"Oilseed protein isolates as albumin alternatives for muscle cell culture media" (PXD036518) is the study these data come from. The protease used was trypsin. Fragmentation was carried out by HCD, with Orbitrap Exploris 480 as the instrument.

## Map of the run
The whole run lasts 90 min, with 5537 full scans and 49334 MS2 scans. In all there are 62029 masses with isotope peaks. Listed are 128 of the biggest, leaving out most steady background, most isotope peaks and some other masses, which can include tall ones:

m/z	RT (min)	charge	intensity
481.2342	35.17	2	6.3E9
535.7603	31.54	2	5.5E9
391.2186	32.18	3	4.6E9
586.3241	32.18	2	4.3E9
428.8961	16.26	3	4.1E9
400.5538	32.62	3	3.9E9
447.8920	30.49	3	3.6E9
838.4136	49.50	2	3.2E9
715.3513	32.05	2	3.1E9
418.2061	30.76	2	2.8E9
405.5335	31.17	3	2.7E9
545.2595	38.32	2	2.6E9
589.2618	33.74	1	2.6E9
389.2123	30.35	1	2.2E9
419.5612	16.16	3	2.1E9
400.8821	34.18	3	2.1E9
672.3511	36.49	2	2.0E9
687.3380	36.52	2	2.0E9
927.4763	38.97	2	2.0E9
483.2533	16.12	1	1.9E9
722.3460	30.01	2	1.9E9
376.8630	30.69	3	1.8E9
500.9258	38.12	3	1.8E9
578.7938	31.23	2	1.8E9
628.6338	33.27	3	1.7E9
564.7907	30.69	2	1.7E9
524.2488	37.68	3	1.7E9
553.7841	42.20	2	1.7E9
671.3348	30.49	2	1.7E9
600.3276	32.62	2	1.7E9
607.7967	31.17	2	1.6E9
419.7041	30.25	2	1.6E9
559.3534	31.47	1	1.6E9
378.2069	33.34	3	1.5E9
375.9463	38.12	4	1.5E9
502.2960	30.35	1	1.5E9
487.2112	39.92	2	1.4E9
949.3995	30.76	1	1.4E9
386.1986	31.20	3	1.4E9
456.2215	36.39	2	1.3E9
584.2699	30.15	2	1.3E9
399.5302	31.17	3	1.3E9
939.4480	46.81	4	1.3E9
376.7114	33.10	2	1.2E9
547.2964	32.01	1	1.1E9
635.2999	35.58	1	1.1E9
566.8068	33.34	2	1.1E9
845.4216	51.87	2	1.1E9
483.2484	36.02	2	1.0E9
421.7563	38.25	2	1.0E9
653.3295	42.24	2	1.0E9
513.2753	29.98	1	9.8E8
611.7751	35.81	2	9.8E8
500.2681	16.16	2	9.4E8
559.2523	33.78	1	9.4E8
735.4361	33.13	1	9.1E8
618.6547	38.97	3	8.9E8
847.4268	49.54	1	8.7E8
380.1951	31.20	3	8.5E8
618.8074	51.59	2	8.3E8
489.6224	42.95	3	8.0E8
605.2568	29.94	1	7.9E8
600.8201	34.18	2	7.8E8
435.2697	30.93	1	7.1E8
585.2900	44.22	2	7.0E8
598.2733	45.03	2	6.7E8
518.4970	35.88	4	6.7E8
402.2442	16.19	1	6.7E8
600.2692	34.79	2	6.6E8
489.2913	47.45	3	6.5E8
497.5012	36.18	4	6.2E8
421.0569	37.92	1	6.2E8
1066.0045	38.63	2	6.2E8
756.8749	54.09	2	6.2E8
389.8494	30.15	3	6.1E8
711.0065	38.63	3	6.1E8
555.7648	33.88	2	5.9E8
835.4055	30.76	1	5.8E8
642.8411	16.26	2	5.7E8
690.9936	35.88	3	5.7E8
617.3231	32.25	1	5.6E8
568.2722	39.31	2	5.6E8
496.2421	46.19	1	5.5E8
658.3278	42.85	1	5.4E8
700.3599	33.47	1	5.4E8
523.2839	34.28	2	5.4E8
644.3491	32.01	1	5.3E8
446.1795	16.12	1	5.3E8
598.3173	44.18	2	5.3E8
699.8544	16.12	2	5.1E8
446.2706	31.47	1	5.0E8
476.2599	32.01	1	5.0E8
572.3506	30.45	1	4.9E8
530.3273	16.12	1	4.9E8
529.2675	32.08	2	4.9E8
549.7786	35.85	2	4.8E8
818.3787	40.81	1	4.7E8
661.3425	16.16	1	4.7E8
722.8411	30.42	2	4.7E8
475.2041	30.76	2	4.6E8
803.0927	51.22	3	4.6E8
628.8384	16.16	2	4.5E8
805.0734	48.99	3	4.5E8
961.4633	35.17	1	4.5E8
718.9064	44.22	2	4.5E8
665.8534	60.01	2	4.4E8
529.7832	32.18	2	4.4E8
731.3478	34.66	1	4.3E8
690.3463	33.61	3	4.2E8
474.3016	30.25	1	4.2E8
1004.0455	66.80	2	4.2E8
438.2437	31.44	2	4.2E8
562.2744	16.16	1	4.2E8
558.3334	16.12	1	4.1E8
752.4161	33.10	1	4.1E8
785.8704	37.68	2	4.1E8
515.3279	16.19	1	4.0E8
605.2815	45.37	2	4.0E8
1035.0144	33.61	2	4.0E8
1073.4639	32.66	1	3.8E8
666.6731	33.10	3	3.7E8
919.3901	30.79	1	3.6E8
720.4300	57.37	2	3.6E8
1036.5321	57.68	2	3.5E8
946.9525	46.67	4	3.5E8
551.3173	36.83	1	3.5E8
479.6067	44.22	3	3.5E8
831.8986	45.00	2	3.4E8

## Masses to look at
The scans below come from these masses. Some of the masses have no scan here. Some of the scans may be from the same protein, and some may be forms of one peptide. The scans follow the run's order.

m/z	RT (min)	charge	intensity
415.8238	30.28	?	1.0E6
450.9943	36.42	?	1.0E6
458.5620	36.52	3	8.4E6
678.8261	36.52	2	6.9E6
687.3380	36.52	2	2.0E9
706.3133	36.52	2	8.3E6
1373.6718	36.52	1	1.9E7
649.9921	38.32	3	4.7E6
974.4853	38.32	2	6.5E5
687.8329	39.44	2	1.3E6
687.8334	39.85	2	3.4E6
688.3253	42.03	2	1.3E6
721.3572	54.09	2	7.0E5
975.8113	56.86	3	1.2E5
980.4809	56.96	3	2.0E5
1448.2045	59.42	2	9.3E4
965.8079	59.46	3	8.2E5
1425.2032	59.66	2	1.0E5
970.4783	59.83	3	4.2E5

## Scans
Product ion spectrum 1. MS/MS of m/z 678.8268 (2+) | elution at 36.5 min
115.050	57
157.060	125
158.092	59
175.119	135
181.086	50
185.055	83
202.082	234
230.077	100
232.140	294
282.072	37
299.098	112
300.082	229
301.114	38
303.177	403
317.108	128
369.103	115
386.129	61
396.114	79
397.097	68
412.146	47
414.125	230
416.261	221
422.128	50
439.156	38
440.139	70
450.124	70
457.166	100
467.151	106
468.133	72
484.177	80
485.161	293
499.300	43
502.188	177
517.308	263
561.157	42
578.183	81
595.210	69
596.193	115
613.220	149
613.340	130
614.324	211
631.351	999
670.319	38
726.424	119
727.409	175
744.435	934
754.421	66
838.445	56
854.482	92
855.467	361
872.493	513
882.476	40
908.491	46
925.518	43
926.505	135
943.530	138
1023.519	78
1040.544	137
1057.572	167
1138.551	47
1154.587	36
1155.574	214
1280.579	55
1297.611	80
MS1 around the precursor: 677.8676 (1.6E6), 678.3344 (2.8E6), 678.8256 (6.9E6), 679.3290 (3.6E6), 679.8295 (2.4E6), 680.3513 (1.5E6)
Assignment: SNDN(-17.03)AQINTLAGR
How sure: medium, 75%
Source protein: Cruciferin CRU4 (CRU4, P33522), if the peptide is right
Annotation: 175.119 -> y1, 232.140 -> y2, 303.177 -> y3, 416.261 -> y4, 517.308 -> y5, 631.351 -> y6, 744.435 -> y7, 872.493 -> y8, 943.530 -> y9, 1040.544 -> y10, 1155.574 -> y11, 202.082 -> b2, 317.108 -> b3, 414.125 -> b4, 485.161 -> b5, 613.220 -> b6, 158.092 -> y1-NH3, 499.300 -> y5-H2O, 613.340 -> y6-H2O, 614.324 -> y6-NH3, 726.424 -> y7-H2O, 727.409 -> y7-NH3, 854.482 -> y8-H2O, 855.467 -> y8-NH3, 925.518 -> y9-H2O, 926.505 -> y9-NH3, 1023.519 -> y10-NH3, 1138.551 -> y11-NH3, 185.055 -> b2-NH3, 299.098 -> b3-H2O, 300.082 -> b3-NH3, 396.114 -> b4-H2O, 397.097 -> b4-NH3, 467.151 -> b5-H2O, 468.133 -> b5-NH3, 595.210 -> b6-H2O, 596.193 -> b6-NH3, 386.129 -> a4, 457.166 -> a5, 670.319 -> precursor-NH3^2, 230.077 -> internal ND, 412.146 -> internal DN(-17.03)AQ

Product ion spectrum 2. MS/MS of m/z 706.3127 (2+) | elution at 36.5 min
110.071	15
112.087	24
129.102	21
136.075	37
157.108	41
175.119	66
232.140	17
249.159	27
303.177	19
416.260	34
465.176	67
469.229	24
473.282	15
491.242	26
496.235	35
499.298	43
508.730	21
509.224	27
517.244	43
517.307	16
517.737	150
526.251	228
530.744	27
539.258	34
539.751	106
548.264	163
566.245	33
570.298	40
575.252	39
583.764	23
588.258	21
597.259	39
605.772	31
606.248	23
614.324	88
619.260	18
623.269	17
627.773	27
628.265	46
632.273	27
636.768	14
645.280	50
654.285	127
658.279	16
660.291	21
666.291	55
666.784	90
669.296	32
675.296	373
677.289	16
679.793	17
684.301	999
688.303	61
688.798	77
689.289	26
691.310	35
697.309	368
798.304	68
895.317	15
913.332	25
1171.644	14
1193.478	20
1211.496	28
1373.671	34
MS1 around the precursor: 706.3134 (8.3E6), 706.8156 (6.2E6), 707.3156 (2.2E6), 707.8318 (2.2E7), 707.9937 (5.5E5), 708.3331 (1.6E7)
Assignment: unidentified

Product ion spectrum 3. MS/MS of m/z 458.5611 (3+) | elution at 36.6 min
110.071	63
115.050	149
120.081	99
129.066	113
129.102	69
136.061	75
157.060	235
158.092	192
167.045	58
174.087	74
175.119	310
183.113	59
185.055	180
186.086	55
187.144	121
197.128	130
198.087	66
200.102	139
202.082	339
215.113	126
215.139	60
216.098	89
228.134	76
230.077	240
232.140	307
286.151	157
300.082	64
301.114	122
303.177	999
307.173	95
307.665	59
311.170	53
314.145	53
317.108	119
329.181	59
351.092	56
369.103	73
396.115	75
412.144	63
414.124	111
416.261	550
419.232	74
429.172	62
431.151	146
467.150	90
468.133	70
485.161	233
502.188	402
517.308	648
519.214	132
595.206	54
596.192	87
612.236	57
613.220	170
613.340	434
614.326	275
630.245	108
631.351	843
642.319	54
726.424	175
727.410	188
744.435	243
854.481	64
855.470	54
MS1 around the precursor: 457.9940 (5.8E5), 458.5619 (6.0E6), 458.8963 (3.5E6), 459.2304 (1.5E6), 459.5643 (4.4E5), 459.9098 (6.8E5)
Assignment: SNDNAQINTLAGR
How sure: high, 99%
Source protein: Cruciferin CRU4 (CRU4, P33522)
Annotation: 175.119 -> y1, 232.140 -> y2, 303.177 -> y3, 416.261 -> y4, 517.308 -> y5, 631.351 -> y6, 744.435 -> y7, 202.082 -> b2, 317.108 -> b3, 431.151 -> b4, 502.188 -> b5, 630.245 -> b6, 158.092 -> y1-NH3, 215.113 -> y2-NH3, 286.151 -> y3-NH3, 613.340 -> y6-H2O, 614.326 -> y6-NH3, 307.173 -> y6-H2O^2, 307.665 -> y6-NH3^2, 726.424 -> y7-H2O, 727.410 -> y7-NH3, 854.481 -> y8-H2O, 855.470 -> y8-NH3, 185.055 -> b2-NH3, 300.082 -> b3-NH3, 414.124 -> b4-NH3, 485.161 -> b5-NH3, 612.236 -> b6-H2O, 613.220 -> b6-NH3, 174.087 -> a2, 129.066 -> internal AG, 186.086 -> internal NA, 187.144 -> internal TL-CO, 197.128 -> internal TL-H2O, 198.087 -> internal NT-H2O, 200.102 -> internal AQ, 215.139 -> internal TL, 216.098 -> internal NT, 228.134 -> internal IN, 230.077 -> internal ND, 301.114 -> internal DNA, 311.170 -> internal INT-H2O, 314.145 -> internal NAQ, 329.181 -> internal INT, 429.172 -> internal DNAQ

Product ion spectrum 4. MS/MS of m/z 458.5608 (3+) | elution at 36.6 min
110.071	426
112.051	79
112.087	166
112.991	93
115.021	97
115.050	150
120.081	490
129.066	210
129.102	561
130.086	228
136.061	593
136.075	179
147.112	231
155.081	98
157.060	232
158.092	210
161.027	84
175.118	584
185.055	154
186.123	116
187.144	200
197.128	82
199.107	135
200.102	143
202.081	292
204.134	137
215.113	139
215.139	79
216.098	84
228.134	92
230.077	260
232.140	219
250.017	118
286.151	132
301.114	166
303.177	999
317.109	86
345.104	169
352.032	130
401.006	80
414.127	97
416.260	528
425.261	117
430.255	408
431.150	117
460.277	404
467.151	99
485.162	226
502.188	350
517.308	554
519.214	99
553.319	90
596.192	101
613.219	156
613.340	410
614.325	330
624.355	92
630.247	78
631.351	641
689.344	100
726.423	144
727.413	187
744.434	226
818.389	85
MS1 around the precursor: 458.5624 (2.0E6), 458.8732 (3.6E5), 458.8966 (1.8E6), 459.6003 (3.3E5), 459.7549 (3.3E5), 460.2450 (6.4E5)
Same precursor as scan 3 and at about the same time. Shared peaks include that scan's b6, y1, y2, y3, y4, y5, y6 and y7.
Assignment: SNDNAQINTLAGR
How sure: high, 99%
Source protein: Cruciferin CRU4 (CRU4, P33522)
Annotation: 175.118 -> y1, 232.140 -> y2, 303.177 -> y3, 416.260 -> y4, 517.308 -> y5, 631.351 -> y6, 744.434 -> y7, 202.081 -> b2, 317.109 -> b3, 431.150 -> b4, 502.188 -> b5, 630.247 -> b6, 158.092 -> y1-NH3, 215.113 -> y2-NH3, 286.151 -> y3-NH3, 613.340 -> y6-H2O, 614.325 -> y6-NH3, 726.423 -> y7-H2O, 727.413 -> y7-NH3, 185.055 -> b2-NH3, 414.127 -> b4-NH3, 485.162 -> b5-NH3, 613.219 -> b6-NH3, 129.066 -> internal AG, 187.144 -> internal TL-CO, 197.128 -> internal TL-H2O, 200.102 -> internal AQ, 215.139 -> internal TL, 216.098 -> internal NT, 228.134 -> internal IN, 230.077 -> internal ND, 301.114 -> internal DNA, 112.087 -> imm. R-NH3

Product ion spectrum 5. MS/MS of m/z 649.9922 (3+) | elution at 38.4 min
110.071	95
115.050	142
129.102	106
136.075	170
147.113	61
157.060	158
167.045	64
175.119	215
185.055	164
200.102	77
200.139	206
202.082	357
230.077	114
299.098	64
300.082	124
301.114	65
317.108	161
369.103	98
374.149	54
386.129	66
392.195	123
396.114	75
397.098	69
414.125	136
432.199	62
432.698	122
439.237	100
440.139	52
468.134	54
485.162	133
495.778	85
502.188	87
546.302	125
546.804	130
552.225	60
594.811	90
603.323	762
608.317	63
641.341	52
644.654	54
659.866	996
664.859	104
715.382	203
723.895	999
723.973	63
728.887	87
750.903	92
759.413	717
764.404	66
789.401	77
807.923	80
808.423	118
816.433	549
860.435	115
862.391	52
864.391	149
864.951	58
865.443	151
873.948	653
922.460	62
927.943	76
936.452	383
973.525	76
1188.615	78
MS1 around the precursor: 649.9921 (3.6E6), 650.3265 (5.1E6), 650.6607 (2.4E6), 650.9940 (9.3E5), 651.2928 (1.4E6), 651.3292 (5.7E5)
Against scan 3, this peptide measures about 574.29 Da heavier. Recurring here: scan 3's b2, b3, b5 and y1.
Assignment: SNDNAQINTLAGRTSVMR
How sure: high, 99%
Source protein: Cruciferin CRU4 (CRU4, P33522)
Annotation: 175.119 -> y1, 439.237 -> y8^2, 495.778 -> y9^2, 546.302 -> y10^2, 603.323 -> y11^2, 659.866 -> y12^2, 723.895 -> y13^2, 759.413 -> y14^2, 816.433 -> y15^2, 873.948 -> y16^2, 202.082 -> b2, 317.108 -> b3, 502.188 -> b5, 789.401 -> y7-NH3, 860.435 -> y8-NH3, 973.525 -> y9-NH3, 1188.615 -> y11-NH3, 594.811 -> y11-NH3^2, 715.382 -> y13-NH3^2, 750.903 -> y14-NH3^2, 807.923 -> y15-NH3^2, 922.460 -> y17-NH3^2, 185.055 -> b2-NH3, 299.098 -> b3-H2O, 300.082 -> b3-NH3, 414.125 -> b4-NH3, 485.162 -> b5-NH3, 200.102 -> internal AQ, 230.077 -> internal ND, 301.114 -> internal DNA, 546.804 -> y10^2 13C, 808.423 -> y15-NH3^2 13C

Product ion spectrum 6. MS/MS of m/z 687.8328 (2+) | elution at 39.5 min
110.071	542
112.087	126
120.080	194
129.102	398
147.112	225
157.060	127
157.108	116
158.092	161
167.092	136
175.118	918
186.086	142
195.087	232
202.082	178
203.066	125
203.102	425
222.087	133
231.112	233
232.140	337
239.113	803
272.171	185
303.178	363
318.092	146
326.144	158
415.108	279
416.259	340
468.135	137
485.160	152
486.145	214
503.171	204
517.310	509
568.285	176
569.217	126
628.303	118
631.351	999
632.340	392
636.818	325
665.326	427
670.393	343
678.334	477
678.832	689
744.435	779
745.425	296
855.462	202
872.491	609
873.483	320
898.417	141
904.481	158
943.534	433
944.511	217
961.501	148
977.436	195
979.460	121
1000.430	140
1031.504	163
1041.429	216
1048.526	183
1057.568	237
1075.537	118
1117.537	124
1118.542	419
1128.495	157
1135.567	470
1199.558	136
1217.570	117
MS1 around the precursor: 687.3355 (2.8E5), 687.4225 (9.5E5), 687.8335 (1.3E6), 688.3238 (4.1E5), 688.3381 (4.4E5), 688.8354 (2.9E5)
Compared with scan 3, the neutral mass is about 0.99 Da heavier. The peaks in common include scan 3's y1, y2, y3, y4, y5, y6 and y7. Moved by the same mass: scan 3's b2 to 203.066, b3 to 318.092, b5 to 503.171.
Assignment: SN(+0.98)DNAQINTLAGR
How sure: high, 98%
Source protein: Cruciferin CRU4 (CRU4, P33522)
Annotation: 175.118 -> y1, 232.140 -> y2, 303.178 -> y3, 416.259 -> y4, 517.310 -> y5, 631.351 -> y6, 744.435 -> y7, 872.491 -> y8, 943.534 -> y9, 1057.568 -> y10, 203.066 -> b2, 318.092 -> b3, 503.171 -> b5, 157.108 -> y1-H2O, 158.092 -> y1-NH3, 855.462 -> y8-NH3, 415.108 -> b4-NH3, 485.160 -> b5-H2O, 486.145 -> b5-NH3, 678.832 -> precursor-H2O^2, 186.086 -> internal NA, 112.087 -> imm. R-NH3

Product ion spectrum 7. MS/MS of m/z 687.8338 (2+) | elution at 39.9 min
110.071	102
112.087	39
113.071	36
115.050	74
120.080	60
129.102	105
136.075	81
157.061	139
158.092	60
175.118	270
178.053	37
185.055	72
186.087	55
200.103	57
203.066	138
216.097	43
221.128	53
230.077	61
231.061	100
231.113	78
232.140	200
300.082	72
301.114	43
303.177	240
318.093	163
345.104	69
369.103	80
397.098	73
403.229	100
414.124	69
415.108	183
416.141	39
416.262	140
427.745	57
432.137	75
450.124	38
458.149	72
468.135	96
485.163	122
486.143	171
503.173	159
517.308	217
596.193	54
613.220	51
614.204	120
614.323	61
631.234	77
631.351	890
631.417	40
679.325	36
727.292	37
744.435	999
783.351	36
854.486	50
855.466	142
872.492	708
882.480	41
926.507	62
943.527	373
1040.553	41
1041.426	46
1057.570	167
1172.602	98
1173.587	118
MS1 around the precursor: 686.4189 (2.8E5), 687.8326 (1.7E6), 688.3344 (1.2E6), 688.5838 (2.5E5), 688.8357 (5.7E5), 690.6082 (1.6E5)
Same precursor as scan 6 and at about the same time. Shared peaks include that scan's y3, y4, y5, y6, y7, y8, y9 and y10.
Assignment: SN(+0.98)DNAQINTLAGR
How sure: high, 98%
Source protein: Cruciferin CRU4 (CRU4, P33522)
Annotation: 175.118 -> y1, 232.140 -> y2, 303.177 -> y3, 416.262 -> y4, 517.308 -> y5, 631.351 -> y6, 744.435 -> y7, 872.492 -> y8, 943.527 -> y9, 1057.570 -> y10, 1172.602 -> y11, 203.066 -> b2, 318.093 -> b3, 432.137 -> b4, 503.173 -> b5, 631.234 -> b6, 158.092 -> y1-NH3, 614.323 -> y6-NH3, 854.486 -> y8-H2O, 855.466 -> y8-NH3, 427.745 -> y8-H2O^2, 926.507 -> y9-NH3, 1040.553 -> y10-NH3, 185.055 -> b2-H2O, 300.082 -> b3-H2O, 414.124 -> b4-H2O, 415.108 -> b4-NH3, 485.163 -> b5-H2O, 486.143 -> b5-NH3, 613.220 -> b6-H2O, 614.204 -> b6-NH3, 727.292 -> b7-NH3, 679.325 -> precursor-NH3^2, 186.087 -> internal NA, 200.103 -> internal AQ, 216.097 -> internal NT, 230.077 -> internal DN, 231.061 -> internal N(+0.98)D, 301.114 -> internal DNA, 345.104 -> internal N(+0.98)DN, 416.141 -> internal N(+0.98)DNA, 112.087 -> imm. R-NH3

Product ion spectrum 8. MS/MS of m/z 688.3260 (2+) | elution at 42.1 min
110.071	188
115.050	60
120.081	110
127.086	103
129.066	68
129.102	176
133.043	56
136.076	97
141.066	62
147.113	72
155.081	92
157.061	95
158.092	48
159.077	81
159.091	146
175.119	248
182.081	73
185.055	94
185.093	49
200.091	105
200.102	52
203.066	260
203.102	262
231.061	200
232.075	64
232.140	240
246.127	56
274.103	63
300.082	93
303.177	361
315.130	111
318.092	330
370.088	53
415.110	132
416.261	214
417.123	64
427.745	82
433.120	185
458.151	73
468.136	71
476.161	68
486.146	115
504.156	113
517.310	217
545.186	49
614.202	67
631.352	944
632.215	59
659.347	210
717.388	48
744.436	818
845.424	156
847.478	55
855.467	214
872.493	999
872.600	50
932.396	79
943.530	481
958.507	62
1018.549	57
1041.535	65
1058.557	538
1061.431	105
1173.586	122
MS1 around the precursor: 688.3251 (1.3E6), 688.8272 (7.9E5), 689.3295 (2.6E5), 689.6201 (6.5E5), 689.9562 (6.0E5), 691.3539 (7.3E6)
Compared with scan 7, the neutral mass is about 0.98 Da heavier. Shared peaks include that scan's y2, y3, y4, y5, y6, y7, y8 and y9. Shifted by that mass: scan 7's b4 to 433.120, b5 to 504.156, b6 to 632.215, y10 to 1058.557, y11 to 1173.586.
Assignment: SN(+0.98)DN(+0.98)AQINTLAGR
How sure: fairly high, 95%
Source protein: Cruciferin CRU4 (CRU4, P33522)
Annotation: 175.119 -> y1, 232.140 -> y2, 303.177 -> y3, 416.261 -> y4, 517.310 -> y5, 631.352 -> y6, 744.436 -> y7, 872.493 -> y8, 943.530 -> y9, 1058.557 -> y10, 1173.586 -> y11, 203.066 -> b2, 318.092 -> b3, 433.120 -> b4, 504.156 -> b5, 632.215 -> b6, 158.092 -> y1-NH3, 855.467 -> y8-NH3, 427.745 -> y8-H2O^2, 1041.535 -> y10-NH3, 185.055 -> b2-H2O, 300.082 -> b3-H2O, 415.110 -> b4-H2O, 486.146 -> b5-H2O, 614.202 -> b6-H2O, 476.161 -> a5, 129.066 -> internal AG, 200.102 -> internal AQ, 231.061 -> internal N(+0.98)D, 315.130 -> internal N(+0.98)AQ, 417.123 -> internal N(+0.98)DN(+0.98)A

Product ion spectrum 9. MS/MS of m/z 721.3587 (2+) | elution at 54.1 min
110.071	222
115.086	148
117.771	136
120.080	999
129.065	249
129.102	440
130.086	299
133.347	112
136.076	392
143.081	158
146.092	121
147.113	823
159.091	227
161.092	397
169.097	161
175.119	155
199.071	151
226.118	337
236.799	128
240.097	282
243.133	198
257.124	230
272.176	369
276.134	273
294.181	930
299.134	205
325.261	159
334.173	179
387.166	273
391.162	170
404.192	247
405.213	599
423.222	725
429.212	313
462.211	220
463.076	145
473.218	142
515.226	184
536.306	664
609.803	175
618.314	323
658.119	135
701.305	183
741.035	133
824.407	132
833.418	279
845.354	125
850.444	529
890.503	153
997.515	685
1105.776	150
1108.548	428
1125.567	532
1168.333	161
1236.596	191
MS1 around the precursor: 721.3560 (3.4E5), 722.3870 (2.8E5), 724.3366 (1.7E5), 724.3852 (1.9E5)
Assignment: TSQQFQWIEFK
How sure: high, 99%
Source protein: Cruciferin CRU4 (CRU4, P33522)
Annotation: 147.113 -> y1, 294.181 -> y2, 423.222 -> y3, 536.306 -> y4, 850.444 -> y6, 997.515 -> y7, 1125.567 -> y8, 129.102 -> y1-H2O, 130.086 -> y1-NH3, 405.213 -> y3-H2O, 833.418 -> y6-NH3, 1108.548 -> y8-NH3, 1236.596 -> y9-NH3, 618.314 -> y9-H2O^2, 299.134 -> b3-H2O, 161.092 -> a2, 243.133 -> internal IE, 257.124 -> internal QQ, 276.134 -> internal QF, 404.192 -> internal QQF, 429.212 -> internal WIE, 462.211 -> internal FQW, 120.080 -> imm. F, 159.091 -> imm. W

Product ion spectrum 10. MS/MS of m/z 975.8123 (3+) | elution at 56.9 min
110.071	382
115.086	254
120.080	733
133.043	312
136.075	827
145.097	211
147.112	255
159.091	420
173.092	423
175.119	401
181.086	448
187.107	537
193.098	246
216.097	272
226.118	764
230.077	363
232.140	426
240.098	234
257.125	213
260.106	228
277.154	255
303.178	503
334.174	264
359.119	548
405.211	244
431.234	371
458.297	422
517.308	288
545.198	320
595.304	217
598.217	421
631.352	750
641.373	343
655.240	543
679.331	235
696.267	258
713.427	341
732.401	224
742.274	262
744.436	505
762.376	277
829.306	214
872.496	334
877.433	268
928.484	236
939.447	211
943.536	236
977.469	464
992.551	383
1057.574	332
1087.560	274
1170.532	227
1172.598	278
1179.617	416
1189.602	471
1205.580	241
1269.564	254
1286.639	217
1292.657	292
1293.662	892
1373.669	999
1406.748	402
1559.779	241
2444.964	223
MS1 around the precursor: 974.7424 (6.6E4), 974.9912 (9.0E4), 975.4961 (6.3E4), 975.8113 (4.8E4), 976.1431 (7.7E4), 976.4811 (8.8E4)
Against scan 3, the neutral mass is about 1551.75 Da heavier. Recurring here: scan 3's y1, y2, y3, y5, y6 and y7.
Assignment: ATSQQFQWIEFK(+58.01)SNDNAQINTLAGR
How sure: medium, 75%
Source protein: Cruciferin CRU4 (CRU4, P33522), if the peptide is right
Annotation: 175.119 -> y1, 232.140 -> y2, 303.178 -> y3, 517.308 -> y5, 631.352 -> y6, 744.436 -> y7, 872.496 -> y8, 943.536 -> y9, 1057.574 -> y10, 1172.598 -> y11, 1286.639 -> y12, 1373.669 -> y13, 1559.779 -> y14, 1205.580 -> y20^2, 173.092 -> b2, 145.097 -> a2, 120.080 -> imm. F, 159.091 -> imm. W

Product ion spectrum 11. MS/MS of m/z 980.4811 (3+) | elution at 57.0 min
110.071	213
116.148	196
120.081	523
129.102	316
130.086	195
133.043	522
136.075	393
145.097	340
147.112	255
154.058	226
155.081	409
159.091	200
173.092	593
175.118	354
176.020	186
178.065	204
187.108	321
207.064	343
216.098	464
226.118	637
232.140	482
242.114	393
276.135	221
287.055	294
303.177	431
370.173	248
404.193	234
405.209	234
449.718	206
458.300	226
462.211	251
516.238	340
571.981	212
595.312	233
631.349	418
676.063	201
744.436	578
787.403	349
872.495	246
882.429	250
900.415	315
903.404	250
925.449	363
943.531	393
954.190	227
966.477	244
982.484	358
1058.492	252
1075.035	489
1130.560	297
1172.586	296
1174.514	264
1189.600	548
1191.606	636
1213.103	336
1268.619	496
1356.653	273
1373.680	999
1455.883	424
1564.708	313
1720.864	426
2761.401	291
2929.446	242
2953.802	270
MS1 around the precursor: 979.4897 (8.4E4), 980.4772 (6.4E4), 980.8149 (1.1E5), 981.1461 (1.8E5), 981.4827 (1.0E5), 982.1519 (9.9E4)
Relative to scan 3, this peptide measures about 1565.76 Da heavier. The peaks in common include scan 3's y1, y2, y3, y6 and y7.
Assignment: ATSQQFQWIEFK(+72.02)SNDNAQINTLAGR
How sure: low, 55%
Source protein: Cruciferin CRU4 (CRU4, P33522), if the peptide is right
Annotation: 175.118 -> y1, 232.140 -> y2, 303.177 -> y3, 631.349 -> y6, 744.436 -> y7, 872.495 -> y8, 943.531 -> y9, 1172.586 -> y11, 1373.680 -> y13, 787.403 -> y14^2, 1720.864 -> y15, 925.449 -> y16^2, 1075.035 -> y18^2, 173.092 -> b2, 516.238 -> b5, 1268.619 -> y12-H2O, 1356.653 -> y13-NH3, 1130.560 -> y19-NH3^2, 155.081 -> b2-H2O, 242.114 -> b3-H2O, 370.173 -> b4-H2O, 145.097 -> a2, 216.098 -> internal SQ, 276.135 -> internal QF, 404.193 -> internal QQF, 462.211 -> internal FQW, 120.081 -> imm. F, 159.091 -> imm. W

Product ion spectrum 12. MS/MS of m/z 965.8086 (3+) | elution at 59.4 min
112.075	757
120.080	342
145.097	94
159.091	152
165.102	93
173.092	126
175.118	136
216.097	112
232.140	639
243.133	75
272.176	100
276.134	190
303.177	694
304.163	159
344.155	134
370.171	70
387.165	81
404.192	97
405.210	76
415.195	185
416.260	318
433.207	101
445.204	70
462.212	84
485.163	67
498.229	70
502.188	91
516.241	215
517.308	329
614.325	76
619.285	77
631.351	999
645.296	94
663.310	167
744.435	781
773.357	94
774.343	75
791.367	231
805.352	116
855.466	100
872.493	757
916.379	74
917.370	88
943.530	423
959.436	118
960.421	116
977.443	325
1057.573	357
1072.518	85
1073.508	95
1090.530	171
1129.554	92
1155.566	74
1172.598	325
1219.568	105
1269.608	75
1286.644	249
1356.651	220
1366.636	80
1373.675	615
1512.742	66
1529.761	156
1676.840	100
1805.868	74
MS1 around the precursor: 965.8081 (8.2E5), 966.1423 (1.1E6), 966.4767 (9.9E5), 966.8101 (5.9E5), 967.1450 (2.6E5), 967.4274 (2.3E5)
Compared with scan 3, this peptide measures about 1521.74 Da heavier. Shared peaks include that scan's y1, y2, y3, y4, y5, y6 and y7.
Assignment: ATSQQFQWIEFK(+27.99)SNDNAQINTLAGR
How sure: fairly high, 90%
Source protein: Cruciferin CRU4 (CRU4, P33522)
Annotation: 175.118 -> y1, 232.140 -> y2, 303.177 -> y3, 416.260 -> y4, 517.308 -> y5, 631.351 -> y6, 744.435 -> y7, 872.493 -> y8, 943.530 -> y9, 1057.573 -> y10, 1172.598 -> y11, 1286.644 -> y12, 1373.675 -> y13, 1529.761 -> y14, 1676.840 -> y15, 1805.868 -> y16, 173.092 -> b2, 516.241 -> b5, 663.310 -> b6, 791.367 -> b7, 977.443 -> b8, 1090.530 -> b9, 1219.568 -> b10, 1366.636 -> b11, 614.325 -> y6-NH3, 855.466 -> y8-NH3, 1155.566 -> y11-NH3, 1269.608 -> y12-NH3, 1356.651 -> y13-NH3, 1512.742 -> y14-NH3, 370.171 -> b4-H2O, 498.229 -> b5-H2O, 645.296 -> b6-H2O, 773.357 -> b7-H2O, 774.343 -> b7-NH3, 959.436 -> b8-H2O, 960.421 -> b8-NH3, 1072.518 -> b9-H2O, 1073.508 -> b9-NH3, 145.097 -> a2, 216.097 -> internal SQ, 243.133 -> internal IE, 276.134 -> internal QF, 304.163 -> internal FK(+27.99), 344.155 -> internal SQQ, 404.192 -> internal QQF, 415.195 -> internal EFK(+27.99)-H2O, 433.207 -> internal EFK(+27.99), 445.204 -> internal TSQQ, 462.212 -> internal FQW, 120.080 -> imm. F, 159.091 -> imm. W

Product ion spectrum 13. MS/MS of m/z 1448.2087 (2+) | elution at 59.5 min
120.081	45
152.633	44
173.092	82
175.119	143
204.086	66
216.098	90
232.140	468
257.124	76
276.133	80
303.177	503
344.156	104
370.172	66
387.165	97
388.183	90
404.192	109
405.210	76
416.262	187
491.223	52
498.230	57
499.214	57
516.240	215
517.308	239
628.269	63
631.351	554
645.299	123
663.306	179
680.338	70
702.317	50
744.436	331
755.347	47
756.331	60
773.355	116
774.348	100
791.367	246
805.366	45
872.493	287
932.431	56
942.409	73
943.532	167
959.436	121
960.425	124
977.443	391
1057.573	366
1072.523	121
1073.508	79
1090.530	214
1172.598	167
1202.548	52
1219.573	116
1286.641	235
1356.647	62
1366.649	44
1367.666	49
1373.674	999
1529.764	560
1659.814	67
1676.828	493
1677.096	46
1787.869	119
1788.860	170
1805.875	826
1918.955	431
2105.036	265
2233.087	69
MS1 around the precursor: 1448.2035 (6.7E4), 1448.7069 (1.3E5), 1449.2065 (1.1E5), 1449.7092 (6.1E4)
The same neutral mass as scan 12, in a different charge state and at about the same time. Shared peaks include scan 12's y9, y10, y11, y12, y13, y14, y15 and y16.
Assignment: ATSQQFQWIEFK(+27.99)SNDNAQINTLAGR
How sure: fairly high, 90%
Source protein: Cruciferin CRU4 (CRU4, P33522)
Annotation: 175.119 -> y1, 232.140 -> y2, 303.177 -> y3, 416.262 -> y4, 517.308 -> y5, 631.351 -> y6, 744.436 -> y7, 872.493 -> y8, 943.532 -> y9, 1057.573 -> y10, 1172.598 -> y11, 1286.641 -> y12, 1373.674 -> y13, 1529.764 -> y14, 1676.828 -> y15, 1805.875 -> y16, 1918.955 -> y17, 2105.036 -> y18, 2233.087 -> y19, 173.092 -> b2, 388.183 -> b4, 516.240 -> b5, 663.306 -> b6, 791.367 -> b7, 977.443 -> b8, 1090.530 -> b9, 1219.573 -> b10, 1366.649 -> b11, 1356.647 -> y13-NH3, 1659.814 -> y15-NH3, 1787.869 -> y16-H2O, 1788.860 -> y16-NH3, 370.172 -> b4-H2O, 498.230 -> b5-H2O, 499.214 -> b5-NH3, 645.299 -> b6-H2O, 773.355 -> b7-H2O, 774.348 -> b7-NH3, 959.436 -> b8-H2O, 960.425 -> b8-NH3, 1072.523 -> b9-H2O, 1073.508 -> b9-NH3, 1202.548 -> b10-NH3, 216.098 -> internal SQ, 257.124 -> internal QQ, 276.133 -> internal QF, 344.156 -> internal SQQ, 404.192 -> internal QQF, 491.223 -> internal SQQF, 120.081 -> imm. F

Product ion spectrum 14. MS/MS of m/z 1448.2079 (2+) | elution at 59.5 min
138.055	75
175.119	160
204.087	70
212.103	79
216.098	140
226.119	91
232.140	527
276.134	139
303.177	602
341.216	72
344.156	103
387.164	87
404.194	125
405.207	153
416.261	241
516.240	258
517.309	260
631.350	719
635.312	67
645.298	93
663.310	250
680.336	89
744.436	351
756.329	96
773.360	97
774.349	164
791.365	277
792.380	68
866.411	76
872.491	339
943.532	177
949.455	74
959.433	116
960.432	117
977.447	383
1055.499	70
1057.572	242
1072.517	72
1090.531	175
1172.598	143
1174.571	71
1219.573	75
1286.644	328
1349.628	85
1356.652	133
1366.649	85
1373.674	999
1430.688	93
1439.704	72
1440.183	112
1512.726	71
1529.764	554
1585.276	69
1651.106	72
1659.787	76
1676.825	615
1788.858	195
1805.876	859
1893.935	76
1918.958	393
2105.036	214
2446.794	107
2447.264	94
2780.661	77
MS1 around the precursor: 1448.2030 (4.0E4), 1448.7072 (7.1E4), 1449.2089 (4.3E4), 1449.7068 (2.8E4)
The same precursor as scan 13 and at about the same time. The peaks in common include scan 13's y11, y12, y13, y14, y15, y16, y17 and y18.
Assignment: ATSQQFQWIEFK(+27.99)SNDNAQINTLAGR
How sure: fairly high, 90%
Source protein: Cruciferin CRU4 (CRU4, P33522)
Annotation: 175.119 -> y1, 232.140 -> y2, 303.177 -> y3, 416.261 -> y4, 517.309 -> y5, 631.350 -> y6, 744.436 -> y7, 872.491 -> y8, 943.532 -> y9, 1057.572 -> y10, 1172.598 -> y11, 1286.644 -> y12, 1373.674 -> y13, 1529.764 -> y14, 1676.825 -> y15, 1805.876 -> y16, 1918.958 -> y17, 2105.036 -> y18, 516.240 -> b5, 663.310 -> b6, 791.365 -> b7, 977.447 -> b8, 1090.531 -> b9, 1219.573 -> b10, 1366.649 -> b11, 635.312 -> y12-NH3^2, 1356.652 -> y13-NH3, 1512.726 -> y14-NH3, 1788.858 -> y16-NH3, 645.298 -> b6-H2O, 773.360 -> b7-H2O, 959.433 -> b8-H2O, 1072.517 -> b9-H2O, 949.455 -> a8, 216.098 -> internal SQ, 276.134 -> internal QF, 344.156 -> internal SQQ, 404.194 -> internal QQF, 960.432 -> b8-H2O 13C

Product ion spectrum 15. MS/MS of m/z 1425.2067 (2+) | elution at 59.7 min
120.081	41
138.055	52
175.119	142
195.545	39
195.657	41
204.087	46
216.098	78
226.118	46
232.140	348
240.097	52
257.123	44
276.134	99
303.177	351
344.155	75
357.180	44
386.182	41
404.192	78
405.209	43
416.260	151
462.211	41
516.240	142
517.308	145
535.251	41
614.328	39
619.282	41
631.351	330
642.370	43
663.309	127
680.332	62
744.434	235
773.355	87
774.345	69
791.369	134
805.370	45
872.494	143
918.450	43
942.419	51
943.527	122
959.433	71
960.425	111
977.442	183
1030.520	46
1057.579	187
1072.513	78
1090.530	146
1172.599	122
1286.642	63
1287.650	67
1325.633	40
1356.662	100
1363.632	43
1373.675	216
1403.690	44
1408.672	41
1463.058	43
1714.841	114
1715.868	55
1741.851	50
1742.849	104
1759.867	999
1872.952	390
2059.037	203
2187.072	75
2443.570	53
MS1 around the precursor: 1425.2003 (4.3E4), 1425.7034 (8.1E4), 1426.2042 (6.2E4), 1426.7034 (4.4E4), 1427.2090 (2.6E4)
Relative to scan 14, this peptide measures about 46.00 Da lighter. Shared peaks include scan 14's y6, y7, y8, y9, y10, y11, y12 and y13. Shifted by that mass: scan 14's y16 to 1759.867, y17 to 1872.952, y18 to 2059.037.
Assignment: ATSQQFQWIE(-18.01)FKSNDNAQINTLAGR
How sure: low, 50%
Source protein: Cruciferin CRU4 (CRU4, P33522), if the peptide is right
Annotation: 175.119 -> y1, 232.140 -> y2, 303.177 -> y3, 416.260 -> y4, 517.308 -> y5, 631.351 -> y6, 744.434 -> y7, 872.494 -> y8, 943.527 -> y9, 1057.579 -> y10, 1172.599 -> y11, 1286.642 -> y12, 1373.675 -> y13, 1759.867 -> y16, 1872.952 -> y17, 2059.037 -> y18, 2187.072 -> y19, 516.240 -> b5, 663.309 -> b6, 791.369 -> b7, 977.442 -> b8, 1090.530 -> b9, 614.328 -> y6-NH3, 1741.851 -> y16-H2O, 1742.849 -> y16-NH3, 773.355 -> b7-H2O, 774.345 -> b7-NH3, 959.433 -> b8-H2O, 960.425 -> b8-NH3, 1072.513 -> b9-H2O, 216.098 -> internal SQ, 257.123 -> internal QQ, 276.134 -> internal QF, 344.155 -> internal SQQ, 404.192 -> internal QQF, 462.211 -> internal FQW, 120.081 -> imm. F, 1287.650 -> y12 13C

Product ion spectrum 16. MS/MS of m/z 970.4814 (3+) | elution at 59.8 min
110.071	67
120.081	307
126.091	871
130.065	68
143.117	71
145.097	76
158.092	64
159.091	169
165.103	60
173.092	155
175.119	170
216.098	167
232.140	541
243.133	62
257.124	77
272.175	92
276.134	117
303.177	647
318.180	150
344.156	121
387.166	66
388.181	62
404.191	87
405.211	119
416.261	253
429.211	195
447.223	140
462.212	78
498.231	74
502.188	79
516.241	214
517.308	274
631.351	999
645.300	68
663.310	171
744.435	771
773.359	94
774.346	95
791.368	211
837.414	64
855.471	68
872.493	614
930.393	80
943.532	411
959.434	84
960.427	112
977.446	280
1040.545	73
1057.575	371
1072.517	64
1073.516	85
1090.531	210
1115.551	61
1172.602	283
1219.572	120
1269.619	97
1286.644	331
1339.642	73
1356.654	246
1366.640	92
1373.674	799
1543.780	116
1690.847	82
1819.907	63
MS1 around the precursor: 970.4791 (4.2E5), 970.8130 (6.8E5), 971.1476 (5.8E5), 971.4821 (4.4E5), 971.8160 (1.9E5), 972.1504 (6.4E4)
Against scan 12, this peptide measures about 14.02 Da heavier. Shared peaks include that scan's y6, y7, y8, y9, y10, y11, y12 and y13. Moved by the same mass: that scan's y14 to 1543.780, y15 to 1690.847.
Assignment: ATSQQFQWIEFK(+42.01)SNDNAQINTLAGR
How sure: fairly high, 90%
Source protein: Cruciferin CRU4 (CRU4, P33522)
Annotation: 175.119 -> y1, 232.140 -> y2, 303.177 -> y3, 416.261 -> y4, 517.308 -> y5, 631.351 -> y6, 744.435 -> y7, 872.493 -> y8, 943.532 -> y9, 1057.575 -> y10, 1172.602 -> y11, 1286.644 -> y12, 1373.674 -> y13, 1543.780 -> y14, 1690.847 -> y15, 173.092 -> b2, 388.181 -> b4, 516.241 -> b5, 663.310 -> b6, 791.368 -> b7, 977.446 -> b8, 1090.531 -> b9, 1219.572 -> b10, 1366.640 -> b11, 1339.642 -> b23^2, 158.092 -> y1-NH3, 855.471 -> y8-NH3, 1040.545 -> y10-NH3, 1269.619 -> y12-NH3, 1356.654 -> y13-NH3, 837.414 -> y15-NH3^2, 1115.551 -> y19-NH3^2, 498.231 -> b5-H2O, 645.300 -> b6-H2O, 773.359 -> b7-H2O, 774.346 -> b7-NH3, 959.434 -> b8-H2O, 960.427 -> b8-NH3, 1072.517 -> b9-H2O, 145.097 -> a2, 216.098 -> internal SQ, 243.133 -> internal IE, 257.124 -> internal QQ, 276.134 -> internal QF, 318.180 -> internal FK(+42.01), 344.156 -> internal SQQ, 404.191 -> internal QQF, 405.211 -> internal FK(+42.01)S, 429.211 -> internal WIE, 447.223 -> internal EFK(+42.01), 462.212 -> internal FQW, 120.081 -> imm. F, 126.091 -> imm. K(ac)-NH3, 143.117 -> imm. K(ac), 159.091 -> imm. W, 1073.516 -> b9-H2O 13C

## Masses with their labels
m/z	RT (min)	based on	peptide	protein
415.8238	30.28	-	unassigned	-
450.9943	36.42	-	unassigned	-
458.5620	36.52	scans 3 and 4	SNDNAQINTLAGR	CRU4
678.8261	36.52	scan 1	SNDN(-17.03)AQINTLAGR (uncertain)	CRU4, if the peptide is right
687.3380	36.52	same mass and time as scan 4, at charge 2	SNDNAQINTLAGR	CRU4
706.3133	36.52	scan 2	unassigned	-
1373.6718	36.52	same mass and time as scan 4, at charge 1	SNDNAQINTLAGR	CRU4
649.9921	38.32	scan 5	SNDNAQINTLAGRTSVMR	CRU4
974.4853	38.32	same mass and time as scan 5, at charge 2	SNDNAQINTLAGRTSVMR	CRU4
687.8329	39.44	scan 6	SN(+0.98)DNAQINTLAGR	CRU4
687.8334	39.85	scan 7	SN(+0.98)DNAQINTLAGR	CRU4
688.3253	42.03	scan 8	SN(+0.98)DN(+0.98)AQINTLAGR	CRU4
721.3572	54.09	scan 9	TSQQFQWIEFK	CRU4
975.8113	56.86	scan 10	ATSQQFQWIEFK(+58.01)SNDNAQINTLAGR (uncertain)	CRU4, if the peptide is right
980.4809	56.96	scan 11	ATSQQFQWIEFK(+72.02)SNDNAQINTLAGR (uncertain)	CRU4, if the peptide is right
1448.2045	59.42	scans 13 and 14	ATSQQFQWIEFK(+27.99)SNDNAQINTLAGR	CRU4
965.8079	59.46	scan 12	ATSQQFQWIEFK(+27.99)SNDNAQINTLAGR	CRU4
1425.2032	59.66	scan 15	ATSQQFQWIE(-18.01)FKSNDNAQINTLAGR (uncertain)	CRU4, if the peptide is right
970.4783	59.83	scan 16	ATSQQFQWIEFK(+42.01)SNDNAQINTLAGR	CRU4

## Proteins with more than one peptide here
- Scans 3, 4, 5, 6, 7, 8, 9, 12, 13, 14 and 16: 4 peptides of Cruciferin CRU4 (CRU4, P33522). These scans cover residues 390-419 of its 465 residues. Scans 1, 10, 11 and 15 may belong here too.